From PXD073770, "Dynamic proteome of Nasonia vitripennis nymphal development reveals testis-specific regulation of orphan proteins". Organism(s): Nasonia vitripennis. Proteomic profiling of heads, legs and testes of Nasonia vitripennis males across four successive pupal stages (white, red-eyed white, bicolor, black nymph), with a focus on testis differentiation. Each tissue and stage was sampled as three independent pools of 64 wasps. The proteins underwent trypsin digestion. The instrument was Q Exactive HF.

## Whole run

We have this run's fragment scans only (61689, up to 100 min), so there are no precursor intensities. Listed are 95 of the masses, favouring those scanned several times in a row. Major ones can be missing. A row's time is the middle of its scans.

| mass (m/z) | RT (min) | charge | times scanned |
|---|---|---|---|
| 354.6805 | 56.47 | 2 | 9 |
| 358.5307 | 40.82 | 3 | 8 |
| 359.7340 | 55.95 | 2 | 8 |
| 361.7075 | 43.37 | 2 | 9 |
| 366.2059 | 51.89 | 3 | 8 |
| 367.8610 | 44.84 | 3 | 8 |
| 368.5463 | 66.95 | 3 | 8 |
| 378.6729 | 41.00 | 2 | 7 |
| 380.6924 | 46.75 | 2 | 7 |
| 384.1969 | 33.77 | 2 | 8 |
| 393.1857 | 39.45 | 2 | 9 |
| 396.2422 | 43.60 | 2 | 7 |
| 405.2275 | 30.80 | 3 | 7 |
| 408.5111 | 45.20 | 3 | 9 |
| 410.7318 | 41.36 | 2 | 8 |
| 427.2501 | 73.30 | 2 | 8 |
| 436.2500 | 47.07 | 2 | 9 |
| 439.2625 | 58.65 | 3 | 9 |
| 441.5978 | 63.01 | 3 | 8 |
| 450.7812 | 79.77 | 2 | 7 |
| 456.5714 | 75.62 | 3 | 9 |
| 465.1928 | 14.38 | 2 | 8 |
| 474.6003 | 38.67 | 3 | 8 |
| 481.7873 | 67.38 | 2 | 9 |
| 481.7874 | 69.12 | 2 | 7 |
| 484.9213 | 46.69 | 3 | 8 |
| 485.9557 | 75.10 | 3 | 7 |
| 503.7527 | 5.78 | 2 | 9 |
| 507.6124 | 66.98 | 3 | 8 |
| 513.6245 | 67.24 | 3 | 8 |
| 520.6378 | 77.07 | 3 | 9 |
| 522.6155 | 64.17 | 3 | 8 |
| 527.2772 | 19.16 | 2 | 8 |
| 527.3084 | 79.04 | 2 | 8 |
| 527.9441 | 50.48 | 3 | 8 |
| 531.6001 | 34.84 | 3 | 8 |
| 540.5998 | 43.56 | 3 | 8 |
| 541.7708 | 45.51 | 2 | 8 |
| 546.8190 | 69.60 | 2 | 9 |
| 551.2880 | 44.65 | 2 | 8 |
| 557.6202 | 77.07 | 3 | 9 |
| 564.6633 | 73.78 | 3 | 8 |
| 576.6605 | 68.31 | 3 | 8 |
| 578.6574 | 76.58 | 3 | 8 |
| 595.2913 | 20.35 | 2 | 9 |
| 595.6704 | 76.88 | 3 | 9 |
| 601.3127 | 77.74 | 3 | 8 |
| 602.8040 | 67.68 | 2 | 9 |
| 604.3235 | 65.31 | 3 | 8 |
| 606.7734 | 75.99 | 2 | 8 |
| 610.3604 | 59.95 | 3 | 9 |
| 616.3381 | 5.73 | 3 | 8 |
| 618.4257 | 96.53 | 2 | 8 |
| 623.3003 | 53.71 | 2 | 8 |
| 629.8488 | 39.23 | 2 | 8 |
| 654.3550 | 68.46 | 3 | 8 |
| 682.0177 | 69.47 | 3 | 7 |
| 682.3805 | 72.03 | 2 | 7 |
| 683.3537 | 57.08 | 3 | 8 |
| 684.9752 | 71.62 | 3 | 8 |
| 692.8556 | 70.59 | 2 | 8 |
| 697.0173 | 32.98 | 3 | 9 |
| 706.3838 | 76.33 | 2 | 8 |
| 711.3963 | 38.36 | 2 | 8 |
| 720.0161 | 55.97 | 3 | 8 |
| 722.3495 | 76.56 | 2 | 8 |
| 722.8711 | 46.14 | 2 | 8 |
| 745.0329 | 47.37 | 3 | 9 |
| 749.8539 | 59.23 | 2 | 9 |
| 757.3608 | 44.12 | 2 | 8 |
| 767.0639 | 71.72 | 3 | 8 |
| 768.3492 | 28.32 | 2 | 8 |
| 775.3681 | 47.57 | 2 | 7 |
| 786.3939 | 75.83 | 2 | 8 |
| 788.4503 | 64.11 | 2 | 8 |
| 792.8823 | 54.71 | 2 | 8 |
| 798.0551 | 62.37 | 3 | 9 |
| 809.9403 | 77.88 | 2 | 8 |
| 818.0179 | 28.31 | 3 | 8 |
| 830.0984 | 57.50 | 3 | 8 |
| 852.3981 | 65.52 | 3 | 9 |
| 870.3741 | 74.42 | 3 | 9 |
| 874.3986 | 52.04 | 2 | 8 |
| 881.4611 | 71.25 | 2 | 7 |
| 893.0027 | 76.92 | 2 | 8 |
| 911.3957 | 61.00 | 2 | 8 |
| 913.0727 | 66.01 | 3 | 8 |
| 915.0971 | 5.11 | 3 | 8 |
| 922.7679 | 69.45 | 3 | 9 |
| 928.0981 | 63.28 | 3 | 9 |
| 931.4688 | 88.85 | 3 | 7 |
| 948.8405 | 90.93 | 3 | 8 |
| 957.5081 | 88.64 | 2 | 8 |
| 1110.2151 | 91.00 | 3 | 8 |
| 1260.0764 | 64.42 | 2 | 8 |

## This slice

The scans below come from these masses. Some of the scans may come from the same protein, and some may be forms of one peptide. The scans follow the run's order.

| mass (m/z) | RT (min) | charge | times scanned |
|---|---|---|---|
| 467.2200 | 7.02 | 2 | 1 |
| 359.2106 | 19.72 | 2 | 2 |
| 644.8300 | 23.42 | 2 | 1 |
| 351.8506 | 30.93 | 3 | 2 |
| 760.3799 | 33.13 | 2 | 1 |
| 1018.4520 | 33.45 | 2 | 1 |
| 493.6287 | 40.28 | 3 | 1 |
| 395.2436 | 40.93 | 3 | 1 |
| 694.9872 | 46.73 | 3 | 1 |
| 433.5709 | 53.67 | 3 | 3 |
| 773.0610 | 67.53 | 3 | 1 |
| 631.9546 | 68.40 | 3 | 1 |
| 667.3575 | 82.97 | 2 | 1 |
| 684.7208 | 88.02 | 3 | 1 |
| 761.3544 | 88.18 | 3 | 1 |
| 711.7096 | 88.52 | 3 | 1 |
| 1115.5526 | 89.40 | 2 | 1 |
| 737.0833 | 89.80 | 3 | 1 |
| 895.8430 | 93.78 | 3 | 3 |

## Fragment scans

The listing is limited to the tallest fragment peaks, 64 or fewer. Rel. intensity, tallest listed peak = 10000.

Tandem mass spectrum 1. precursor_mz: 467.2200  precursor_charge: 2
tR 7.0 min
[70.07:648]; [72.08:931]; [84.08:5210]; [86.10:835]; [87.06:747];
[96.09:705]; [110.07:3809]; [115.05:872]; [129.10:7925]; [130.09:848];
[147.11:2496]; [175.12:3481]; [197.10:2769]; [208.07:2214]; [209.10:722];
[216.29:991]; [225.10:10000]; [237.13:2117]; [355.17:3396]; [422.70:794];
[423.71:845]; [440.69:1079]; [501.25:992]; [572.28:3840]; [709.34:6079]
Peak annotations:
mz,ion
175.12,y1
501.25,y3
572.28,y4
709.34,y5
355.17,y5²⁺
423.71,y6²⁺
225.10,b2
197.10,a2
209.10,internal-HA
110.07,immonium H
Peptide call: SHHAYYR (99%)

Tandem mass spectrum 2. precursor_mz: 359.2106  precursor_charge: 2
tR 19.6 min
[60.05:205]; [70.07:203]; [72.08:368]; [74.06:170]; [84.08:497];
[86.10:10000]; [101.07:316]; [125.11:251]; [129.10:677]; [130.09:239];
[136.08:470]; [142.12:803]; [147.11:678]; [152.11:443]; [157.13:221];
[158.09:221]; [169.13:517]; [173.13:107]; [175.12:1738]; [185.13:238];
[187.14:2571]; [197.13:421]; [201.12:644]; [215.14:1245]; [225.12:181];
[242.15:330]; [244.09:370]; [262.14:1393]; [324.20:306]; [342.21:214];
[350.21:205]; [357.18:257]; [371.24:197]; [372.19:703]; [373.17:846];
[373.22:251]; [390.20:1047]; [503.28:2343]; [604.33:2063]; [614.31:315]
Peak annotations:
mz,ion
147.11,y1
262.14,y2
503.28,y5
604.33,y6
215.14,b2
129.10,y1-H2O
130.09,y1-NH3
197.13,b2-H2O
187.14,a2
350.21,p-H2O²⁺
157.13,internal-AL-CO
185.13,internal-AL
242.15,internal-GAL
357.18,internal-GALD
74.06,immonium T
84.08,immonium K-NH3
86.10,immonium L/I
Peptide call: LTGALDK (85%); alternatively LTDAVAK (10%)

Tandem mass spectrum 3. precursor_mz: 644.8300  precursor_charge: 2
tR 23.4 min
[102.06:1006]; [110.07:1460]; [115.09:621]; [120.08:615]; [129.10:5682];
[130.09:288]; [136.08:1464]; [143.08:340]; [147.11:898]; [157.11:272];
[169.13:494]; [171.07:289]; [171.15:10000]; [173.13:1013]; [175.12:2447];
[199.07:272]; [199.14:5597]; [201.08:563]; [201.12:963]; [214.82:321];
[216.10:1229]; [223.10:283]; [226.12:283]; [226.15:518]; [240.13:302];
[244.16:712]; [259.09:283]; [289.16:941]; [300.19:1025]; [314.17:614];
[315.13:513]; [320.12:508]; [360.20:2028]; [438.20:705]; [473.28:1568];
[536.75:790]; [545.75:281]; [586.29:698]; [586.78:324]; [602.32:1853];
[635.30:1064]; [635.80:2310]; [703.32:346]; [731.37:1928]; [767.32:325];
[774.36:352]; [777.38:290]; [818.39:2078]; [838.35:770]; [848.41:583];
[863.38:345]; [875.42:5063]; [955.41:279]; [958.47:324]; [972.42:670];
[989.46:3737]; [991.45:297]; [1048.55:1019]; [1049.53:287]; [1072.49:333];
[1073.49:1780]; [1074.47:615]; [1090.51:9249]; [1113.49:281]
Peak annotations:
mz,ion
175.12,y1
289.16,y2
360.20,y3
473.28,y4
602.32,y5
731.37,y6
818.39,y7
875.42,y8
989.46,y9
1090.51,y10
545.75,y10²⁺
199.14,b2
300.19,b3
157.11,y1-H2O
972.42,y9-NH3
1072.49,y10-H2O
1073.49,y10-NH3
586.29,y11-H2O²⁺
586.78,y11-NH3²⁺
171.15,a2
173.13,internal-VT-CO
201.12,internal-VT
216.10,internal-TN
259.09,internal-EE
314.17,internal-EIA
102.06,immonium E
Peptide call: VVTNGSEEIANR (99%)

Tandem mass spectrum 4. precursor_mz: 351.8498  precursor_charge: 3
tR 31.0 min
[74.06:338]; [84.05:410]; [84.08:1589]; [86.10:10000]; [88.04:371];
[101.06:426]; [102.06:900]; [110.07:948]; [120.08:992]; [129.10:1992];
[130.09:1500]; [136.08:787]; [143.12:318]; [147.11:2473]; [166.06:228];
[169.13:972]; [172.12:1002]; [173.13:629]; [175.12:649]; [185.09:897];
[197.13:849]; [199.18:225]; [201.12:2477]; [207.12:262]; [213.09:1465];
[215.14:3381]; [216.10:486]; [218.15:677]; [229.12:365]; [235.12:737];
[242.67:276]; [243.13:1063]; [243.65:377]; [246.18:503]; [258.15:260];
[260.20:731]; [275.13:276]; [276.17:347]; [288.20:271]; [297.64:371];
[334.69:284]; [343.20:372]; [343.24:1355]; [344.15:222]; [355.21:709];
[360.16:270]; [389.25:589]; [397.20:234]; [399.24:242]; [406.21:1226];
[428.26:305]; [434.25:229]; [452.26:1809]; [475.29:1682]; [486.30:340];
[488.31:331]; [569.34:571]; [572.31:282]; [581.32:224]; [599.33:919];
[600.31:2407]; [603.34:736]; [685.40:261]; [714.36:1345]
Peak annotations:
mz,ion
147.11,y1
74.06,y1²⁺
218.15,y2
355.21,y3
452.26,y4
599.33,y5
714.36,y6
406.21,y7²⁺
243.13,b2
129.10,y1-H2O
130.09,y1-NH3
201.12,y2-NH3
434.25,y4-H2O
397.20,y7-H2O²⁺
215.14,a2
185.09,internal-PD-CO
207.12,internal-PH-CO
213.09,internal-PD
235.12,internal-PH
360.16,internal-PDF
84.05,immonium E-H2O
84.08,immonium K-NH3
86.10,immonium L/I
88.04,immonium D
102.06,immonium E
110.07,immonium H
120.08,immonium F
Peptide call: LEPDFPHAK (99%)

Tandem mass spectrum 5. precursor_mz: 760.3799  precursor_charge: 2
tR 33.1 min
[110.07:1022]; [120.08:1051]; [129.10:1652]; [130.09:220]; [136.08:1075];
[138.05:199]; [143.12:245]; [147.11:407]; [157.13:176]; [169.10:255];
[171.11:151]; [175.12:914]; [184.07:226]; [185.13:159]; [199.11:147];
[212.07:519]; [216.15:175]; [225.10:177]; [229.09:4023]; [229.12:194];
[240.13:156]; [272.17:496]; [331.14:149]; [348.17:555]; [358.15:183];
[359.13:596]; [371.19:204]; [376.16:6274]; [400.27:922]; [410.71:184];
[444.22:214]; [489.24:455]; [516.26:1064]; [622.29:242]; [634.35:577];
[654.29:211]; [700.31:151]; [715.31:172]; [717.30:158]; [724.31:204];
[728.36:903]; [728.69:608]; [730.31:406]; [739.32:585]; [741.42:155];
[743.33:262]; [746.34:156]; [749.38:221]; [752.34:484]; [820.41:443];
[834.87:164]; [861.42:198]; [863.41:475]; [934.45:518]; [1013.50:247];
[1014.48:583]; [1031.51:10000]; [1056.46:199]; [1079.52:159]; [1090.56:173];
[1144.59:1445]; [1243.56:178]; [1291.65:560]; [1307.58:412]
Peak annotations:
mz,ion
175.12,y1
634.35,y5
749.38,y6
820.41,y7
410.71,y7²⁺
934.45,y8
1031.51,y9
516.26,y9²⁺
1144.59,y10
1291.65,y11
229.09,b2
376.16,b3
489.24,b4
1013.50,y9-H2O
1014.48,y9-NH3
212.07,b2-NH3
358.15,b3-H2O
359.13,b3-NH3
348.17,a3
120.08,immonium F
Peptide call: NNFLPNADETTKR (99%)

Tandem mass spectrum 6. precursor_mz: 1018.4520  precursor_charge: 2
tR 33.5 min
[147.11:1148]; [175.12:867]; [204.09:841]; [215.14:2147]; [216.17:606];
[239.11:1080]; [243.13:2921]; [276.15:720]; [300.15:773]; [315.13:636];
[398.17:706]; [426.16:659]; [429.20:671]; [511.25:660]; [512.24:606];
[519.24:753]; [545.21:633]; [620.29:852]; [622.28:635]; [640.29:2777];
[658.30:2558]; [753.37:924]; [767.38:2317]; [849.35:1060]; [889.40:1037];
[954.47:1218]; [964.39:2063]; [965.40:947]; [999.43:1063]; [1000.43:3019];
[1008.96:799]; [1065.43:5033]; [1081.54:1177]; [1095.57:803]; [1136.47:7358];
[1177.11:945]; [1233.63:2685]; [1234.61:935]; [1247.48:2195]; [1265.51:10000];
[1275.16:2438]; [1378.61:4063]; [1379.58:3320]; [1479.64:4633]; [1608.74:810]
Peak annotations:
mz,ion
147.11,y1
276.15,y2
519.24,y4
620.29,y5
849.35,y7
964.39,y8
1065.43,y9
1136.47,y10
1265.51,y11
1378.61,y12
1479.64,y13
243.13,b2
300.15,b3
429.20,b4
658.30,b6
1247.48,y11-H2O
640.29,b6-H2O
753.37,b7-H2O
215.14,a2
315.13,internal-GEQ
Peptide call: IEGEQTIEATDNDTNEEK (99%)

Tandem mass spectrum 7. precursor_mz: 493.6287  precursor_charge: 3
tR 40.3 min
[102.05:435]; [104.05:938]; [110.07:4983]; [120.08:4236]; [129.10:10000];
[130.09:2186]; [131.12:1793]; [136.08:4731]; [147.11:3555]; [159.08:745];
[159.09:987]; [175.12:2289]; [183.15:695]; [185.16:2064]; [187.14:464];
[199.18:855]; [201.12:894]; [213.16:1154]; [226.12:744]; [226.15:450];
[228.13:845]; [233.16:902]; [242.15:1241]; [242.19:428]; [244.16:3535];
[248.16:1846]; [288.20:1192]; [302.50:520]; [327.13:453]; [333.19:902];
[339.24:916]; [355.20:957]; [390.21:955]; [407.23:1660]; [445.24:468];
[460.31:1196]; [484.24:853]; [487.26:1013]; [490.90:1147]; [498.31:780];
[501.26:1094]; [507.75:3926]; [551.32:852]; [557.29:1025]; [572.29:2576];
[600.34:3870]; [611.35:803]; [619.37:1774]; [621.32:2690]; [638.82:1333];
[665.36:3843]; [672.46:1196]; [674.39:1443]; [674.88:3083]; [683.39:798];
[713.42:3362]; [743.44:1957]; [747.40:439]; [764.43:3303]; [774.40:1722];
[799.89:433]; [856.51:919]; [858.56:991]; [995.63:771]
Peak annotations:
mz,ion
147.11,y1
248.16,y2
460.31,y4
672.46,y6
858.56,y8
995.63,y9
498.31,y9²⁺
619.37,y11²⁺
683.39,y12²⁺
242.15,b2
621.32,b5
129.10,y1-H2O
130.09,y1-NH3
674.39,y12-H2O²⁺
674.88,y12-NH3²⁺
445.24,b8-NH3²⁺
110.07,immonium H
Peptide call: LQNQHSVVILVTK (99%)
Probable second peptide in the scan: KPLPDNVIVQEPK, 3+, precursor 492.95. Ions: b2 226.15, y2 244.16, b3 339.24, y4 501.26, b5 551.32, y5 600.34, b6 665.36, y6 713.42, b7 764.43

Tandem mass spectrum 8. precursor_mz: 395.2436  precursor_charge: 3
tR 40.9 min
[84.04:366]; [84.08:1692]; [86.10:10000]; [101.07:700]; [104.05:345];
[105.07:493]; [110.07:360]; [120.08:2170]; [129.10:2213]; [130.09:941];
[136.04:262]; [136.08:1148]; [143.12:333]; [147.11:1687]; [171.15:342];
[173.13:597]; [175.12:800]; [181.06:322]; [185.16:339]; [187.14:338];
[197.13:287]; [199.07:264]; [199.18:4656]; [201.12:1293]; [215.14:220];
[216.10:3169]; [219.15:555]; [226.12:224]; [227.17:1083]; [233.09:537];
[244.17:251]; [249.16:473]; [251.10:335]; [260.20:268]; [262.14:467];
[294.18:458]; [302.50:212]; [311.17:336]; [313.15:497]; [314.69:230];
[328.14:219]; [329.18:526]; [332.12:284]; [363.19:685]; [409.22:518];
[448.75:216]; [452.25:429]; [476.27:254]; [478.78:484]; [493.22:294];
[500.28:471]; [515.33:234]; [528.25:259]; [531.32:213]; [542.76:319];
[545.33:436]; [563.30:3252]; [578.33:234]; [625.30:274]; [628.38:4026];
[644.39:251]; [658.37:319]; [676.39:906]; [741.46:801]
Peak annotations:
mz,ion
147.11,y1
262.14,y2
531.32,y4
628.38,y5
314.69,y5²⁺
741.46,y6
478.78,y8²⁺
227.17,b2
129.10,y1-H2O
130.09,y1-NH3
199.18,a2
173.13,internal-LS-CO
201.12,internal-LS
216.10,internal-SQ
311.17,internal-LSQ-H2O
329.18,internal-LSQ
84.04,immonium Q-NH3
84.08,immonium K-NH3
86.10,immonium L/I
101.07,immonium Q
Peptide call: LLSQIPLRDK isolated at M+1 (99%)

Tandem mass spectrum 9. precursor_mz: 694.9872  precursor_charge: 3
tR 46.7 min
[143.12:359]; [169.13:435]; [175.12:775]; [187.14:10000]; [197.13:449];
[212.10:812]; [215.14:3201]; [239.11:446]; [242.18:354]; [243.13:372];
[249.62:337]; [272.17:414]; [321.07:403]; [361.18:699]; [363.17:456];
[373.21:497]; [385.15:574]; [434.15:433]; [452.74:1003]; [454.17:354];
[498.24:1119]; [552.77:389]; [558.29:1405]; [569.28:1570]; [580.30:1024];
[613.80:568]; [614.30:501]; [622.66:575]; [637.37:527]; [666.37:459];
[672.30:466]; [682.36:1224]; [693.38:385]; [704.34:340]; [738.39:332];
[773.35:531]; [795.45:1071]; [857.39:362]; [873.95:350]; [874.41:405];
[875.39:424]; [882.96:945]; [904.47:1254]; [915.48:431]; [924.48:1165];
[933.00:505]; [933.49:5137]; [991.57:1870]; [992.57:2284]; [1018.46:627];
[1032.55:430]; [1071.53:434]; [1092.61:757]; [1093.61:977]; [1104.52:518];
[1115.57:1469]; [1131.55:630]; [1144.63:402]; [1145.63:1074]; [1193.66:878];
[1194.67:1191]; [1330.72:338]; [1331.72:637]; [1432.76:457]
Peak annotations:
mz,ion
175.12,y1
272.17,y2
580.30,y5
693.38,y6
904.47,y8
452.74,y8²⁺
1115.57,y10
558.29,y10²⁺
704.34,y12²⁺
243.13,b2
613.80,y11-H2O²⁺
614.30,y11-NH3²⁺
385.15,b3-H2O
215.14,a2
434.15,internal-IC[Carbamidomethyl]C[Carbamidomethyl]
Peptide call: EIC[Carbamidomethyl]C[Carbamidomethyl]LYEPNPNIGHNPR (99%)
Probable second peptide in the scan: TITGFQTHTTPVLLAHGER, 3+, precursor 693.70. Ions: y3 361.18, b4 373.21, y4 498.24, y5 569.28, y6 682.36, y7 795.45, y9 991.57, y10 1092.61, y11 1193.66, y12 1330.72

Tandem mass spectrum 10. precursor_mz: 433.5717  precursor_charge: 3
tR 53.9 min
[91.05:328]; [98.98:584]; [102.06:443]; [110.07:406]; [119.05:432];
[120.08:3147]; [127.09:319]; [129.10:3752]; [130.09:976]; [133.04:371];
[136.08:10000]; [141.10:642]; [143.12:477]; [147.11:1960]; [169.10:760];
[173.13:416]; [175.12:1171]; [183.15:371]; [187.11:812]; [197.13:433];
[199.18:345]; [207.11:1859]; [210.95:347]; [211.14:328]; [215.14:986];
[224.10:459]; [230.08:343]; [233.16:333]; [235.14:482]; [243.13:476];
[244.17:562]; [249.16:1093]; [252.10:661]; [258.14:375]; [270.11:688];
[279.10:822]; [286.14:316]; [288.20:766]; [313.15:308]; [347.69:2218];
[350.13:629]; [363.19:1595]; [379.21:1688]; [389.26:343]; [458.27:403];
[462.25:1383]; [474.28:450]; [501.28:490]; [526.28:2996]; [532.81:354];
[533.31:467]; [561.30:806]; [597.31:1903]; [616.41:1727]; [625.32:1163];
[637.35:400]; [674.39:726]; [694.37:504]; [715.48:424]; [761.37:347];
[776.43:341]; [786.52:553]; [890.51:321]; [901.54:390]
Peak annotations:
mz,ion
147.11,y1
363.19,y3
462.25,y4
625.32,y5
389.26,b3
561.30,b5
674.39,b6
129.10,y1-H2O
130.09,y1-NH3
258.14,y2-H2O
533.31,a5
286.14,internal-LDG
102.06,immonium E
120.08,immonium F
136.08,immonium Y
Peptide call: KFLDGLYVSEK (90%); alternatively AYYDAVSILRK (5%)

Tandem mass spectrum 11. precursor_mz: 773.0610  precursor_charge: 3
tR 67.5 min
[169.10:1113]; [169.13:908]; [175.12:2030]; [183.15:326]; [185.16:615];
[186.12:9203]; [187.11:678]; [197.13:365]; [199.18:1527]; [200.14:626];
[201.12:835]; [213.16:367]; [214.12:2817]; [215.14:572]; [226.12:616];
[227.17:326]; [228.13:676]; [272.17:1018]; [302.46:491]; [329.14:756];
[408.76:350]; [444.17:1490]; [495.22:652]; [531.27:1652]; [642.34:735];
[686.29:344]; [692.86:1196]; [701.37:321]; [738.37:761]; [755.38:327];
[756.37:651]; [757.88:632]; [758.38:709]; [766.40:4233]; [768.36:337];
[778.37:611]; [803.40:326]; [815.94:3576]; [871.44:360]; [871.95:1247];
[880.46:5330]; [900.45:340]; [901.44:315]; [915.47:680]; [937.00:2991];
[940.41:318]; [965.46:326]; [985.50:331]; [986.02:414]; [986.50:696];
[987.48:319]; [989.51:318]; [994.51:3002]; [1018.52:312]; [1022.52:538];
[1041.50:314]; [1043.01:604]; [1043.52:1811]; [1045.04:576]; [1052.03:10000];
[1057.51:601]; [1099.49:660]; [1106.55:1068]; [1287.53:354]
Peak annotations:
mz,ion
175.12,y1
408.76,y7²⁺
642.34,y11²⁺
692.86,y12²⁺
766.40,y13²⁺
815.94,y14²⁺
880.46,y15²⁺
937.00,y16²⁺
994.51,y17²⁺
1052.03,y18²⁺
214.12,b2
329.14,b3
444.17,b4
686.29,b6
757.88,y13-NH3²⁺
871.95,y15-NH3²⁺
985.50,y17-H2O²⁺
1043.01,y18-H2O²⁺
1043.52,y18-NH3²⁺
186.12,a2
197.13,internal-TL-H2O
201.12,internal-SL
215.14,internal-TL
758.38,y13-NH3²⁺ 13C
Peptide call: NVDDIEVFTHTNDTLASLRR isolated at M+1 (99%)

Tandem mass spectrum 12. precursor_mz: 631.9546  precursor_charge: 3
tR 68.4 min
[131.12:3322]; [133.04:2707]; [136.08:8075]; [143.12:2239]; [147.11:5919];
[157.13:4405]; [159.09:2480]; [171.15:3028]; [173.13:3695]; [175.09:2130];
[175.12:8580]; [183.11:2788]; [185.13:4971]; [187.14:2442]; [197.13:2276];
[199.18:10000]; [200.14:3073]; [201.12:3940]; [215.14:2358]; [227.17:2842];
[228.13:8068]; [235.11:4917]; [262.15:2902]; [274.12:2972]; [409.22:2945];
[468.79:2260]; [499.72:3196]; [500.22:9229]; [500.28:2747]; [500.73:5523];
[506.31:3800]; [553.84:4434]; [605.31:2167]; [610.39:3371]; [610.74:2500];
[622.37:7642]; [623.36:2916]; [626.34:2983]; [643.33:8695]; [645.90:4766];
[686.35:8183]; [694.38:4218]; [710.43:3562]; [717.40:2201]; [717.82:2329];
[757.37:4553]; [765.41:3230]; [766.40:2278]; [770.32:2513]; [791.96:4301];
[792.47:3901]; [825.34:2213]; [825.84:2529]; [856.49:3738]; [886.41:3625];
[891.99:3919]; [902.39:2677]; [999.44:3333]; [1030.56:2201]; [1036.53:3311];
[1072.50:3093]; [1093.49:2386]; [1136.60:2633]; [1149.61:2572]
Peak annotations:
mz,ion
175.12,y1
262.15,y2
409.22,y3
643.33,y5
757.37,y6
886.41,y7
1072.50,y8
770.32,y11²⁺
227.17,b2
825.34,y12-H2O²⁺
825.84,y12-NH3²⁺
199.18,a2
133.04,immonium C(cam)
159.09,immonium W
Peptide call: LLQFC[Carbamidomethyl]C[Carbamidomethyl]WENPHFSR (99%)

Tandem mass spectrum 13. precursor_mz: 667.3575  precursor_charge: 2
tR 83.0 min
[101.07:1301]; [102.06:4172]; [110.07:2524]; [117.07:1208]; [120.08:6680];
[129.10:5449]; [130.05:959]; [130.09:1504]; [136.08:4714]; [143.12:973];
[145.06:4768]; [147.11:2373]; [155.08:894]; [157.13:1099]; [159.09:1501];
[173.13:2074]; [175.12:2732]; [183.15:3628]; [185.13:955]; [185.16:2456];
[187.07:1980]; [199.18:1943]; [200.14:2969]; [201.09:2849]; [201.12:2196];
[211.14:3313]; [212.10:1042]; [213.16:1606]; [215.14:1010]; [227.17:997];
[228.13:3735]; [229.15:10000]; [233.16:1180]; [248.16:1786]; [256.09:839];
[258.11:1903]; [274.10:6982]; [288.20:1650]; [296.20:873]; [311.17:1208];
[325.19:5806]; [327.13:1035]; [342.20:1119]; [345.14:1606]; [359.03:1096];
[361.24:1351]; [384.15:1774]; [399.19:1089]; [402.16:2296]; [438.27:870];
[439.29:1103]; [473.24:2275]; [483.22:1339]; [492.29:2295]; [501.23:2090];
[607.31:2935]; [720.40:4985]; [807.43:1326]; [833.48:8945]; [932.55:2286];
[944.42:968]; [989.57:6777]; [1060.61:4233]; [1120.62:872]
Peak annotations:
mz,ion
147.11,y1
248.16,y2
361.24,y3
492.29,y4
607.31,y5
720.40,y6
833.48,y7
932.55,y8
989.57,y9
1060.61,y10
145.06,b2
274.10,b3
345.14,b4
402.16,b5
501.23,b6
129.10,y1-H2O
130.09,y1-NH3
256.09,b3-H2O
327.13,b4-H2O
384.15,b5-H2O
483.22,b6-H2O
117.07,a2
473.24,a6
228.13,internal-AGV
258.11,internal-GEA
342.20,internal-ILD
102.06,immonium E
Peptide call: SGEAGVILDMLTK (99%)

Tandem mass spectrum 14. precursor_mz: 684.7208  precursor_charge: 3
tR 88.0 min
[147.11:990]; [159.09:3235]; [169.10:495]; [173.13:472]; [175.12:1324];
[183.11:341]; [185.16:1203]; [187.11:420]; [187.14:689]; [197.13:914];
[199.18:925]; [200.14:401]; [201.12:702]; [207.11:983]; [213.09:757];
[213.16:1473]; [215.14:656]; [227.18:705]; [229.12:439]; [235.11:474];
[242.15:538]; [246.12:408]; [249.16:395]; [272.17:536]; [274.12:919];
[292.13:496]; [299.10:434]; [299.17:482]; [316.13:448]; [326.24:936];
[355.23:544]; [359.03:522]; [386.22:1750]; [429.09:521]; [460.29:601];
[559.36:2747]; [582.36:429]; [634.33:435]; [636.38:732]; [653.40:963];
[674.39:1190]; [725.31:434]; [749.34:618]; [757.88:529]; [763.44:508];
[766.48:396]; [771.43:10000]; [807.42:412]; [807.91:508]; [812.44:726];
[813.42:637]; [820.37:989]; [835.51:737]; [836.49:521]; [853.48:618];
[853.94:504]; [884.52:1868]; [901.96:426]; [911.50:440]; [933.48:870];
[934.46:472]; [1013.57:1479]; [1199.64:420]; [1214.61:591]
Peak annotations:
mz,ion
175.12,y1
460.29,y4
559.36,y5
674.39,y6
771.43,y7
386.22,y7²⁺
884.52,y8
1013.57,y9
1199.64,y10
242.15,b2
355.23,b3
582.36,b5
653.40,b6
766.48,b7
636.38,b6-NH3
835.51,b8-H2O
836.49,b8-NH3
173.13,internal-LS-CO
183.11,internal-LS-H2O
185.16,internal-LV-CO
187.14,internal-TI-CO
197.13,internal-TI-H2O
199.18,internal-LL-CO
201.12,internal-LS
213.09,internal-PD
213.16,internal-LV
215.14,internal-TI
227.18,internal-LL
246.12,internal-SW-CO
274.12,internal-SW
299.17,internal-VQA
316.13,internal-WE
326.24,internal-LLV
159.09,immonium W
Peptide call: QLLVQALSWELPDVATIR (99%)

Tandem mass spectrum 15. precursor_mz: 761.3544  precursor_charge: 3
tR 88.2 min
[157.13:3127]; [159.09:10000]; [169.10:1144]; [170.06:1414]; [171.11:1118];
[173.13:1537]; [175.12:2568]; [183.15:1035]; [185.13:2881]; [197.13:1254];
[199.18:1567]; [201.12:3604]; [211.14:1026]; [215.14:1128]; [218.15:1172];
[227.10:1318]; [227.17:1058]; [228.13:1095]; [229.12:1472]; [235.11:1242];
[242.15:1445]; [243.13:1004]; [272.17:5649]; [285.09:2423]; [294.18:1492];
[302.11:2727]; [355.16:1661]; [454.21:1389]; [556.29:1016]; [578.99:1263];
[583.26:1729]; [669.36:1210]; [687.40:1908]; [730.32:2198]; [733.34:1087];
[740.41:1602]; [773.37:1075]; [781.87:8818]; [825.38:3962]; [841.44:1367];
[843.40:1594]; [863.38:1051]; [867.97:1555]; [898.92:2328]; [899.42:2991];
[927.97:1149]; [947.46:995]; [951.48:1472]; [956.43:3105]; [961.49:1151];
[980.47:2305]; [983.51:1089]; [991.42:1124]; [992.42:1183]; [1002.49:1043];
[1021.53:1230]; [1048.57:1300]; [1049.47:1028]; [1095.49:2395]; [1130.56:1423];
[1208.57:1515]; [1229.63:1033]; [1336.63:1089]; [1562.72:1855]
Peak annotations:
mz,ion
294.18,y2
454.21,y3
583.26,y4
730.32,y5
843.40,y6
980.47,y7
1095.49,y8
1208.57,y9
1336.63,y10
733.34,y11²⁺
1562.72,y12
781.87,y12²⁺
825.38,y13²⁺
898.92,y14²⁺
956.43,y15²⁺
1049.47,y16²⁺
185.13,b2
773.37,y12-NH3²⁺
157.13,a2
201.12,internal-LD-CO
227.10,internal-PE
229.12,internal-LD
235.11,internal-FS
242.15,internal-QL
302.11,internal-WD
355.16,internal-PEQ
159.09,immonium W
899.42,y14²⁺ 13C
Peptide call: LAWDFSPEQLDHLFEC[Carbamidomethyl]FK (99%)

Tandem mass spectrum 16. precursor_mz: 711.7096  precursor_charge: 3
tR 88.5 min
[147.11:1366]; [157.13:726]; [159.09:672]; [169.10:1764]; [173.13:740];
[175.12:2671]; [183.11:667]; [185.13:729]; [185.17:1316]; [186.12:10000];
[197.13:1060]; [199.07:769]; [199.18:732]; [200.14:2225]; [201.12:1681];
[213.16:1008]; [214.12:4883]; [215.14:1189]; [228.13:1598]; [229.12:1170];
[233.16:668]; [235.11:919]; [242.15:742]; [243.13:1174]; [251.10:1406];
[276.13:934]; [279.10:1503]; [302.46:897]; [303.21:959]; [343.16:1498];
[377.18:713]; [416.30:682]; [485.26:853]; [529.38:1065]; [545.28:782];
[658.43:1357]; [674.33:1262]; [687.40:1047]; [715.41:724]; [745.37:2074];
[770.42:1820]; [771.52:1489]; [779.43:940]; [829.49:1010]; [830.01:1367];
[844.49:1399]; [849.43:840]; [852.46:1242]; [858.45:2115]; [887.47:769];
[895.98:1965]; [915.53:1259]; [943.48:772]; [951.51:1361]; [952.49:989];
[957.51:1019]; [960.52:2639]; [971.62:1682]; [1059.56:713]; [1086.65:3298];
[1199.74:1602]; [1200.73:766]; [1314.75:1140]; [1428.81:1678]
Peak annotations:
mz,ion
175.12,y1
303.21,y2
416.30,y3
529.38,y4
658.43,y5
771.52,y6
971.62,y8
1086.65,y9
1199.74,y10
1314.75,y11
1428.81,y12
852.46,y14²⁺
895.98,y15²⁺
960.52,y16²⁺
214.12,b2
343.16,b3
200.14,y3-NH3²⁺
770.42,y13-NH3²⁺
887.47,y15-NH3²⁺
951.51,y16-H2O²⁺
186.12,a2
173.13,internal-SL-CO
183.11,internal-SL-H2O
201.12,internal-SL
215.14,internal-LE-CO
229.12,internal-VE
235.11,internal-SF
243.13,internal-LE
276.13,internal-FQ
Peptide call: NVESFQNDIDSLLELIKR (99%)

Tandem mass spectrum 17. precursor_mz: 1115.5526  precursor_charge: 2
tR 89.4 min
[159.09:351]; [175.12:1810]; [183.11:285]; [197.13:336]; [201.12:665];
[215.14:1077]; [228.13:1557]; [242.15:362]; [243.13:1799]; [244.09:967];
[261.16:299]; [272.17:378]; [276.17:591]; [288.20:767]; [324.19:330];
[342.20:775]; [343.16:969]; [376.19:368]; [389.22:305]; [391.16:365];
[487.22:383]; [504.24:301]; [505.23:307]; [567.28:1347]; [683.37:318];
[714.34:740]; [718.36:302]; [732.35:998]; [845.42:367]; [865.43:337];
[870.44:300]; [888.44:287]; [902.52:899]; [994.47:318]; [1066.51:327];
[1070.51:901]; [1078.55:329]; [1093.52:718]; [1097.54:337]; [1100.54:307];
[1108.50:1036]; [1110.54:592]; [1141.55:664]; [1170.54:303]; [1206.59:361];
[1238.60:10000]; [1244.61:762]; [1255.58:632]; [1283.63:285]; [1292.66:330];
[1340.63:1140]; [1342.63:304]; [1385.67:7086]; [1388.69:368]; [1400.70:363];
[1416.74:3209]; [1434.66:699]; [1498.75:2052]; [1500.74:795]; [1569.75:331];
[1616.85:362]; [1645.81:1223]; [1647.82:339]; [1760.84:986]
Peak annotations:
mz,ion
175.12,y1
288.20,y2
1070.51,y8
1141.55,y9
1238.60,y10
1385.67,y11
1498.75,y12
1645.81,y13
1760.84,y14
243.13,b2
342.20,b3
732.35,b6
845.42,b7
324.19,b3-H2O
567.28,b5-H2O
714.34,b6-H2O
215.14,a2
228.13,internal-VQ
242.15,internal-LQ
244.09,internal-QD
261.16,internal-FI
343.16,internal-VQD
376.19,internal-DFI
504.24,internal-QDFI
Peptide call: ELVQDFIFPASC[Carbamidomethyl]YMLQLR (99%)

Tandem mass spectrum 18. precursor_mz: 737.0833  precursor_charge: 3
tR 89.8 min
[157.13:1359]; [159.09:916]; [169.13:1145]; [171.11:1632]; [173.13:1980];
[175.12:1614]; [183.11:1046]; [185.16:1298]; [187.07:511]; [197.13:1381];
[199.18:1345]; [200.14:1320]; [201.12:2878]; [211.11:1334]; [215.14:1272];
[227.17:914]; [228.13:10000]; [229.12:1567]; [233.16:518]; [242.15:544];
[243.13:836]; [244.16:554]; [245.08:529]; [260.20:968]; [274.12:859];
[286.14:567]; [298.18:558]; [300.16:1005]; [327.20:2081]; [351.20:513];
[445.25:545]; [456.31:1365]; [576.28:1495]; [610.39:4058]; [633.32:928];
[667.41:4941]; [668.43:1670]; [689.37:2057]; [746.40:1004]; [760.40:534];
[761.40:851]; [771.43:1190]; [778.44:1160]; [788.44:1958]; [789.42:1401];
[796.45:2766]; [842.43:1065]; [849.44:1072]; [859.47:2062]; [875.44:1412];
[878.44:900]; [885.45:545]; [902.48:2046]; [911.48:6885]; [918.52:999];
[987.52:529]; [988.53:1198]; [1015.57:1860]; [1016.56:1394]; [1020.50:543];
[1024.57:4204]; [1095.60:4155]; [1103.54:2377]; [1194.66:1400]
Peak annotations:
mz,ion
260.20,y2
456.31,y4
610.39,y6
667.41,y7
796.45,y8
911.48,y9
1024.57,y10
1095.60,y11
1194.66,y12
228.13,b2
327.20,b3
771.43,b7
902.48,b8
1015.57,b9
778.44,y8-H2O
211.11,b2-NH3
885.45,b8-NH3
200.14,a2
169.13,internal-VP-CO
171.11,internal-VA
173.13,internal-VT-CO
183.11,internal-VT-H2O
187.07,internal-EG
197.13,internal-VP
201.12,internal-VT
229.12,internal-ID
245.08,internal-DE
298.18,internal-PVT
300.16,internal-AID
351.20,internal-PGPV
445.25,internal-PVTF
576.28,internal-PVTFM
689.37,internal-PVTFML
Peptide call: LNVPVTFMLVAIDEGPGPVIK (99%)

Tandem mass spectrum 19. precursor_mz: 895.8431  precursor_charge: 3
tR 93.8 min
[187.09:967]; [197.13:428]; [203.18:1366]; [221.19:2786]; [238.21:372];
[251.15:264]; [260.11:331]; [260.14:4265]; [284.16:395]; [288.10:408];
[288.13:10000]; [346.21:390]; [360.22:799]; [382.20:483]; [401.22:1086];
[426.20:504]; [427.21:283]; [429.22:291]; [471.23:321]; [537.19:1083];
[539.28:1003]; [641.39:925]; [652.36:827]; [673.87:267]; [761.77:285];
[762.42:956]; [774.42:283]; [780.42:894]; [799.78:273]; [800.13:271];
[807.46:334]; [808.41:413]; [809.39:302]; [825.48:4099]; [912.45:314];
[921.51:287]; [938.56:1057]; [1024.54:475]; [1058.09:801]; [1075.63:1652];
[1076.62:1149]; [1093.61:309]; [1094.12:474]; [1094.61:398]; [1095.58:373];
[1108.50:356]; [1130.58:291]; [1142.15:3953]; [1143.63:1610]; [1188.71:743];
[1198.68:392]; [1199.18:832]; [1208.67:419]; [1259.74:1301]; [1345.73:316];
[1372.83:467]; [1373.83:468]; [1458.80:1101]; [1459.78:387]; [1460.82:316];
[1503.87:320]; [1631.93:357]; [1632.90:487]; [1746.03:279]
Peak annotations: no assignments
Peptide call: no peptide assigned
Some peaks fit a peptide that may have been co-isolated: TWLPAGEALLQMIAIHLPSPVVAQK, 3+, precursor 895.17. Ions: b2 288.13, y3 346.21, b3 401.22, y8 825.48, y10 1075.63, y11 1188.71, y12 1259.74, y13 1372.83, y14 1503.87, y15 1631.93

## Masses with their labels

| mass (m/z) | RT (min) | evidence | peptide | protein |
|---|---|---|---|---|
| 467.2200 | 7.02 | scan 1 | SHHAYYR | USP domain-containing protein (A0A7M7HDK5) |
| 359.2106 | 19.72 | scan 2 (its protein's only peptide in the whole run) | LTGALDK | U-box domain-containing protein (A0A7M7QJU5) (rests on one peptide) |
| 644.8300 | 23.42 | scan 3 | VVTNGSEEIANR | USP domain-containing protein (A0A7M7HDK5) |
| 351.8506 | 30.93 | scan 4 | LEPDFPHAK | USP domain-containing protein (A0A7M7HDK5) |
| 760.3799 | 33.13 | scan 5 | NNFLPNADETTKR | USP domain-containing protein (A0A7M7HDK5) |
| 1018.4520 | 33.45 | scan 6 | IEGEQTIEATDNDTNEEK | USP domain-containing protein (A0A7M7HDK5) |
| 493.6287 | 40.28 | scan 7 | LQNQHSVVILVTK | USP domain-containing protein (A0A7M7HDK5) |
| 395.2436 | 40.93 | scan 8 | LLSQIPLRDK isolated at M+1 | USP domain-containing protein (A0A7M7HDK5) |
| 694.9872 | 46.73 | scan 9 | EIC[Carbamidomethyl]C[Carbamidomethyl]LYEPNPNIGHNPR | USP domain-containing protein (A0A7M7HDK5) |
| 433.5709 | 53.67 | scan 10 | KFLDGLYVSEK | Large ribosomal subunit protein uL6 (A0A7M7TBN8) |
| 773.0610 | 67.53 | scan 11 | NVDDIEVFTHTNDTLASLRR isolated at M+1 | USP domain-containing protein (A0A7M7HDK5) |
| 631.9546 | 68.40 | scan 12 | LLQFC[Carbamidomethyl]C[Carbamidomethyl]WENPHFSR | USP domain-containing protein (A0A7M7HDK5) |
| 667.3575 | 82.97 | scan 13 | SGEAGVILDMLTK | USP domain-containing protein (A0A7M7HDK5) |
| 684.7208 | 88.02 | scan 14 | QLLVQALSWELPDVATIR | USP domain-containing protein (A0A7M7HDK5) |
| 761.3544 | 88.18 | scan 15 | LAWDFSPEQLDHLFEC[Carbamidomethyl]FK | USP domain-containing protein (A0A7M7HDK5) |
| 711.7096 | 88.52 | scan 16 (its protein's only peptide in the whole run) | NVESFQNDIDSLLELIKR | Uncharacterized protein (A0A7M7Q1W4) (rests on one peptide) |
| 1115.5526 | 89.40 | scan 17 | ELVQDFIFPASC[Carbamidomethyl]YMLQLR | USP domain-containing protein (A0A7M7HDK5) |
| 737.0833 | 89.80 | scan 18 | LNVPVTFMLVAIDEGPGPVIK | USP domain-containing protein (A0A7M7HDK5) |
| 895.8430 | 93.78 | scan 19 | unlabelled | - |

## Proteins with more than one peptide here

- Scans 1, 3, 4, 5, 6, 7, 8, 9, 11, 12, 13, 14, 15, 17 and 18: 15 peptides of USP domain-containing protein (A0A7M7HDK5). These scans cover residues 67-75, 461-478, 580-603, 610-622, 781-792, 911-930, 962-971, 1141-1166, 1259-1276, 1508-1525, 1648-1665, 2219-2239 and 2325-2338 of its 2606 residues.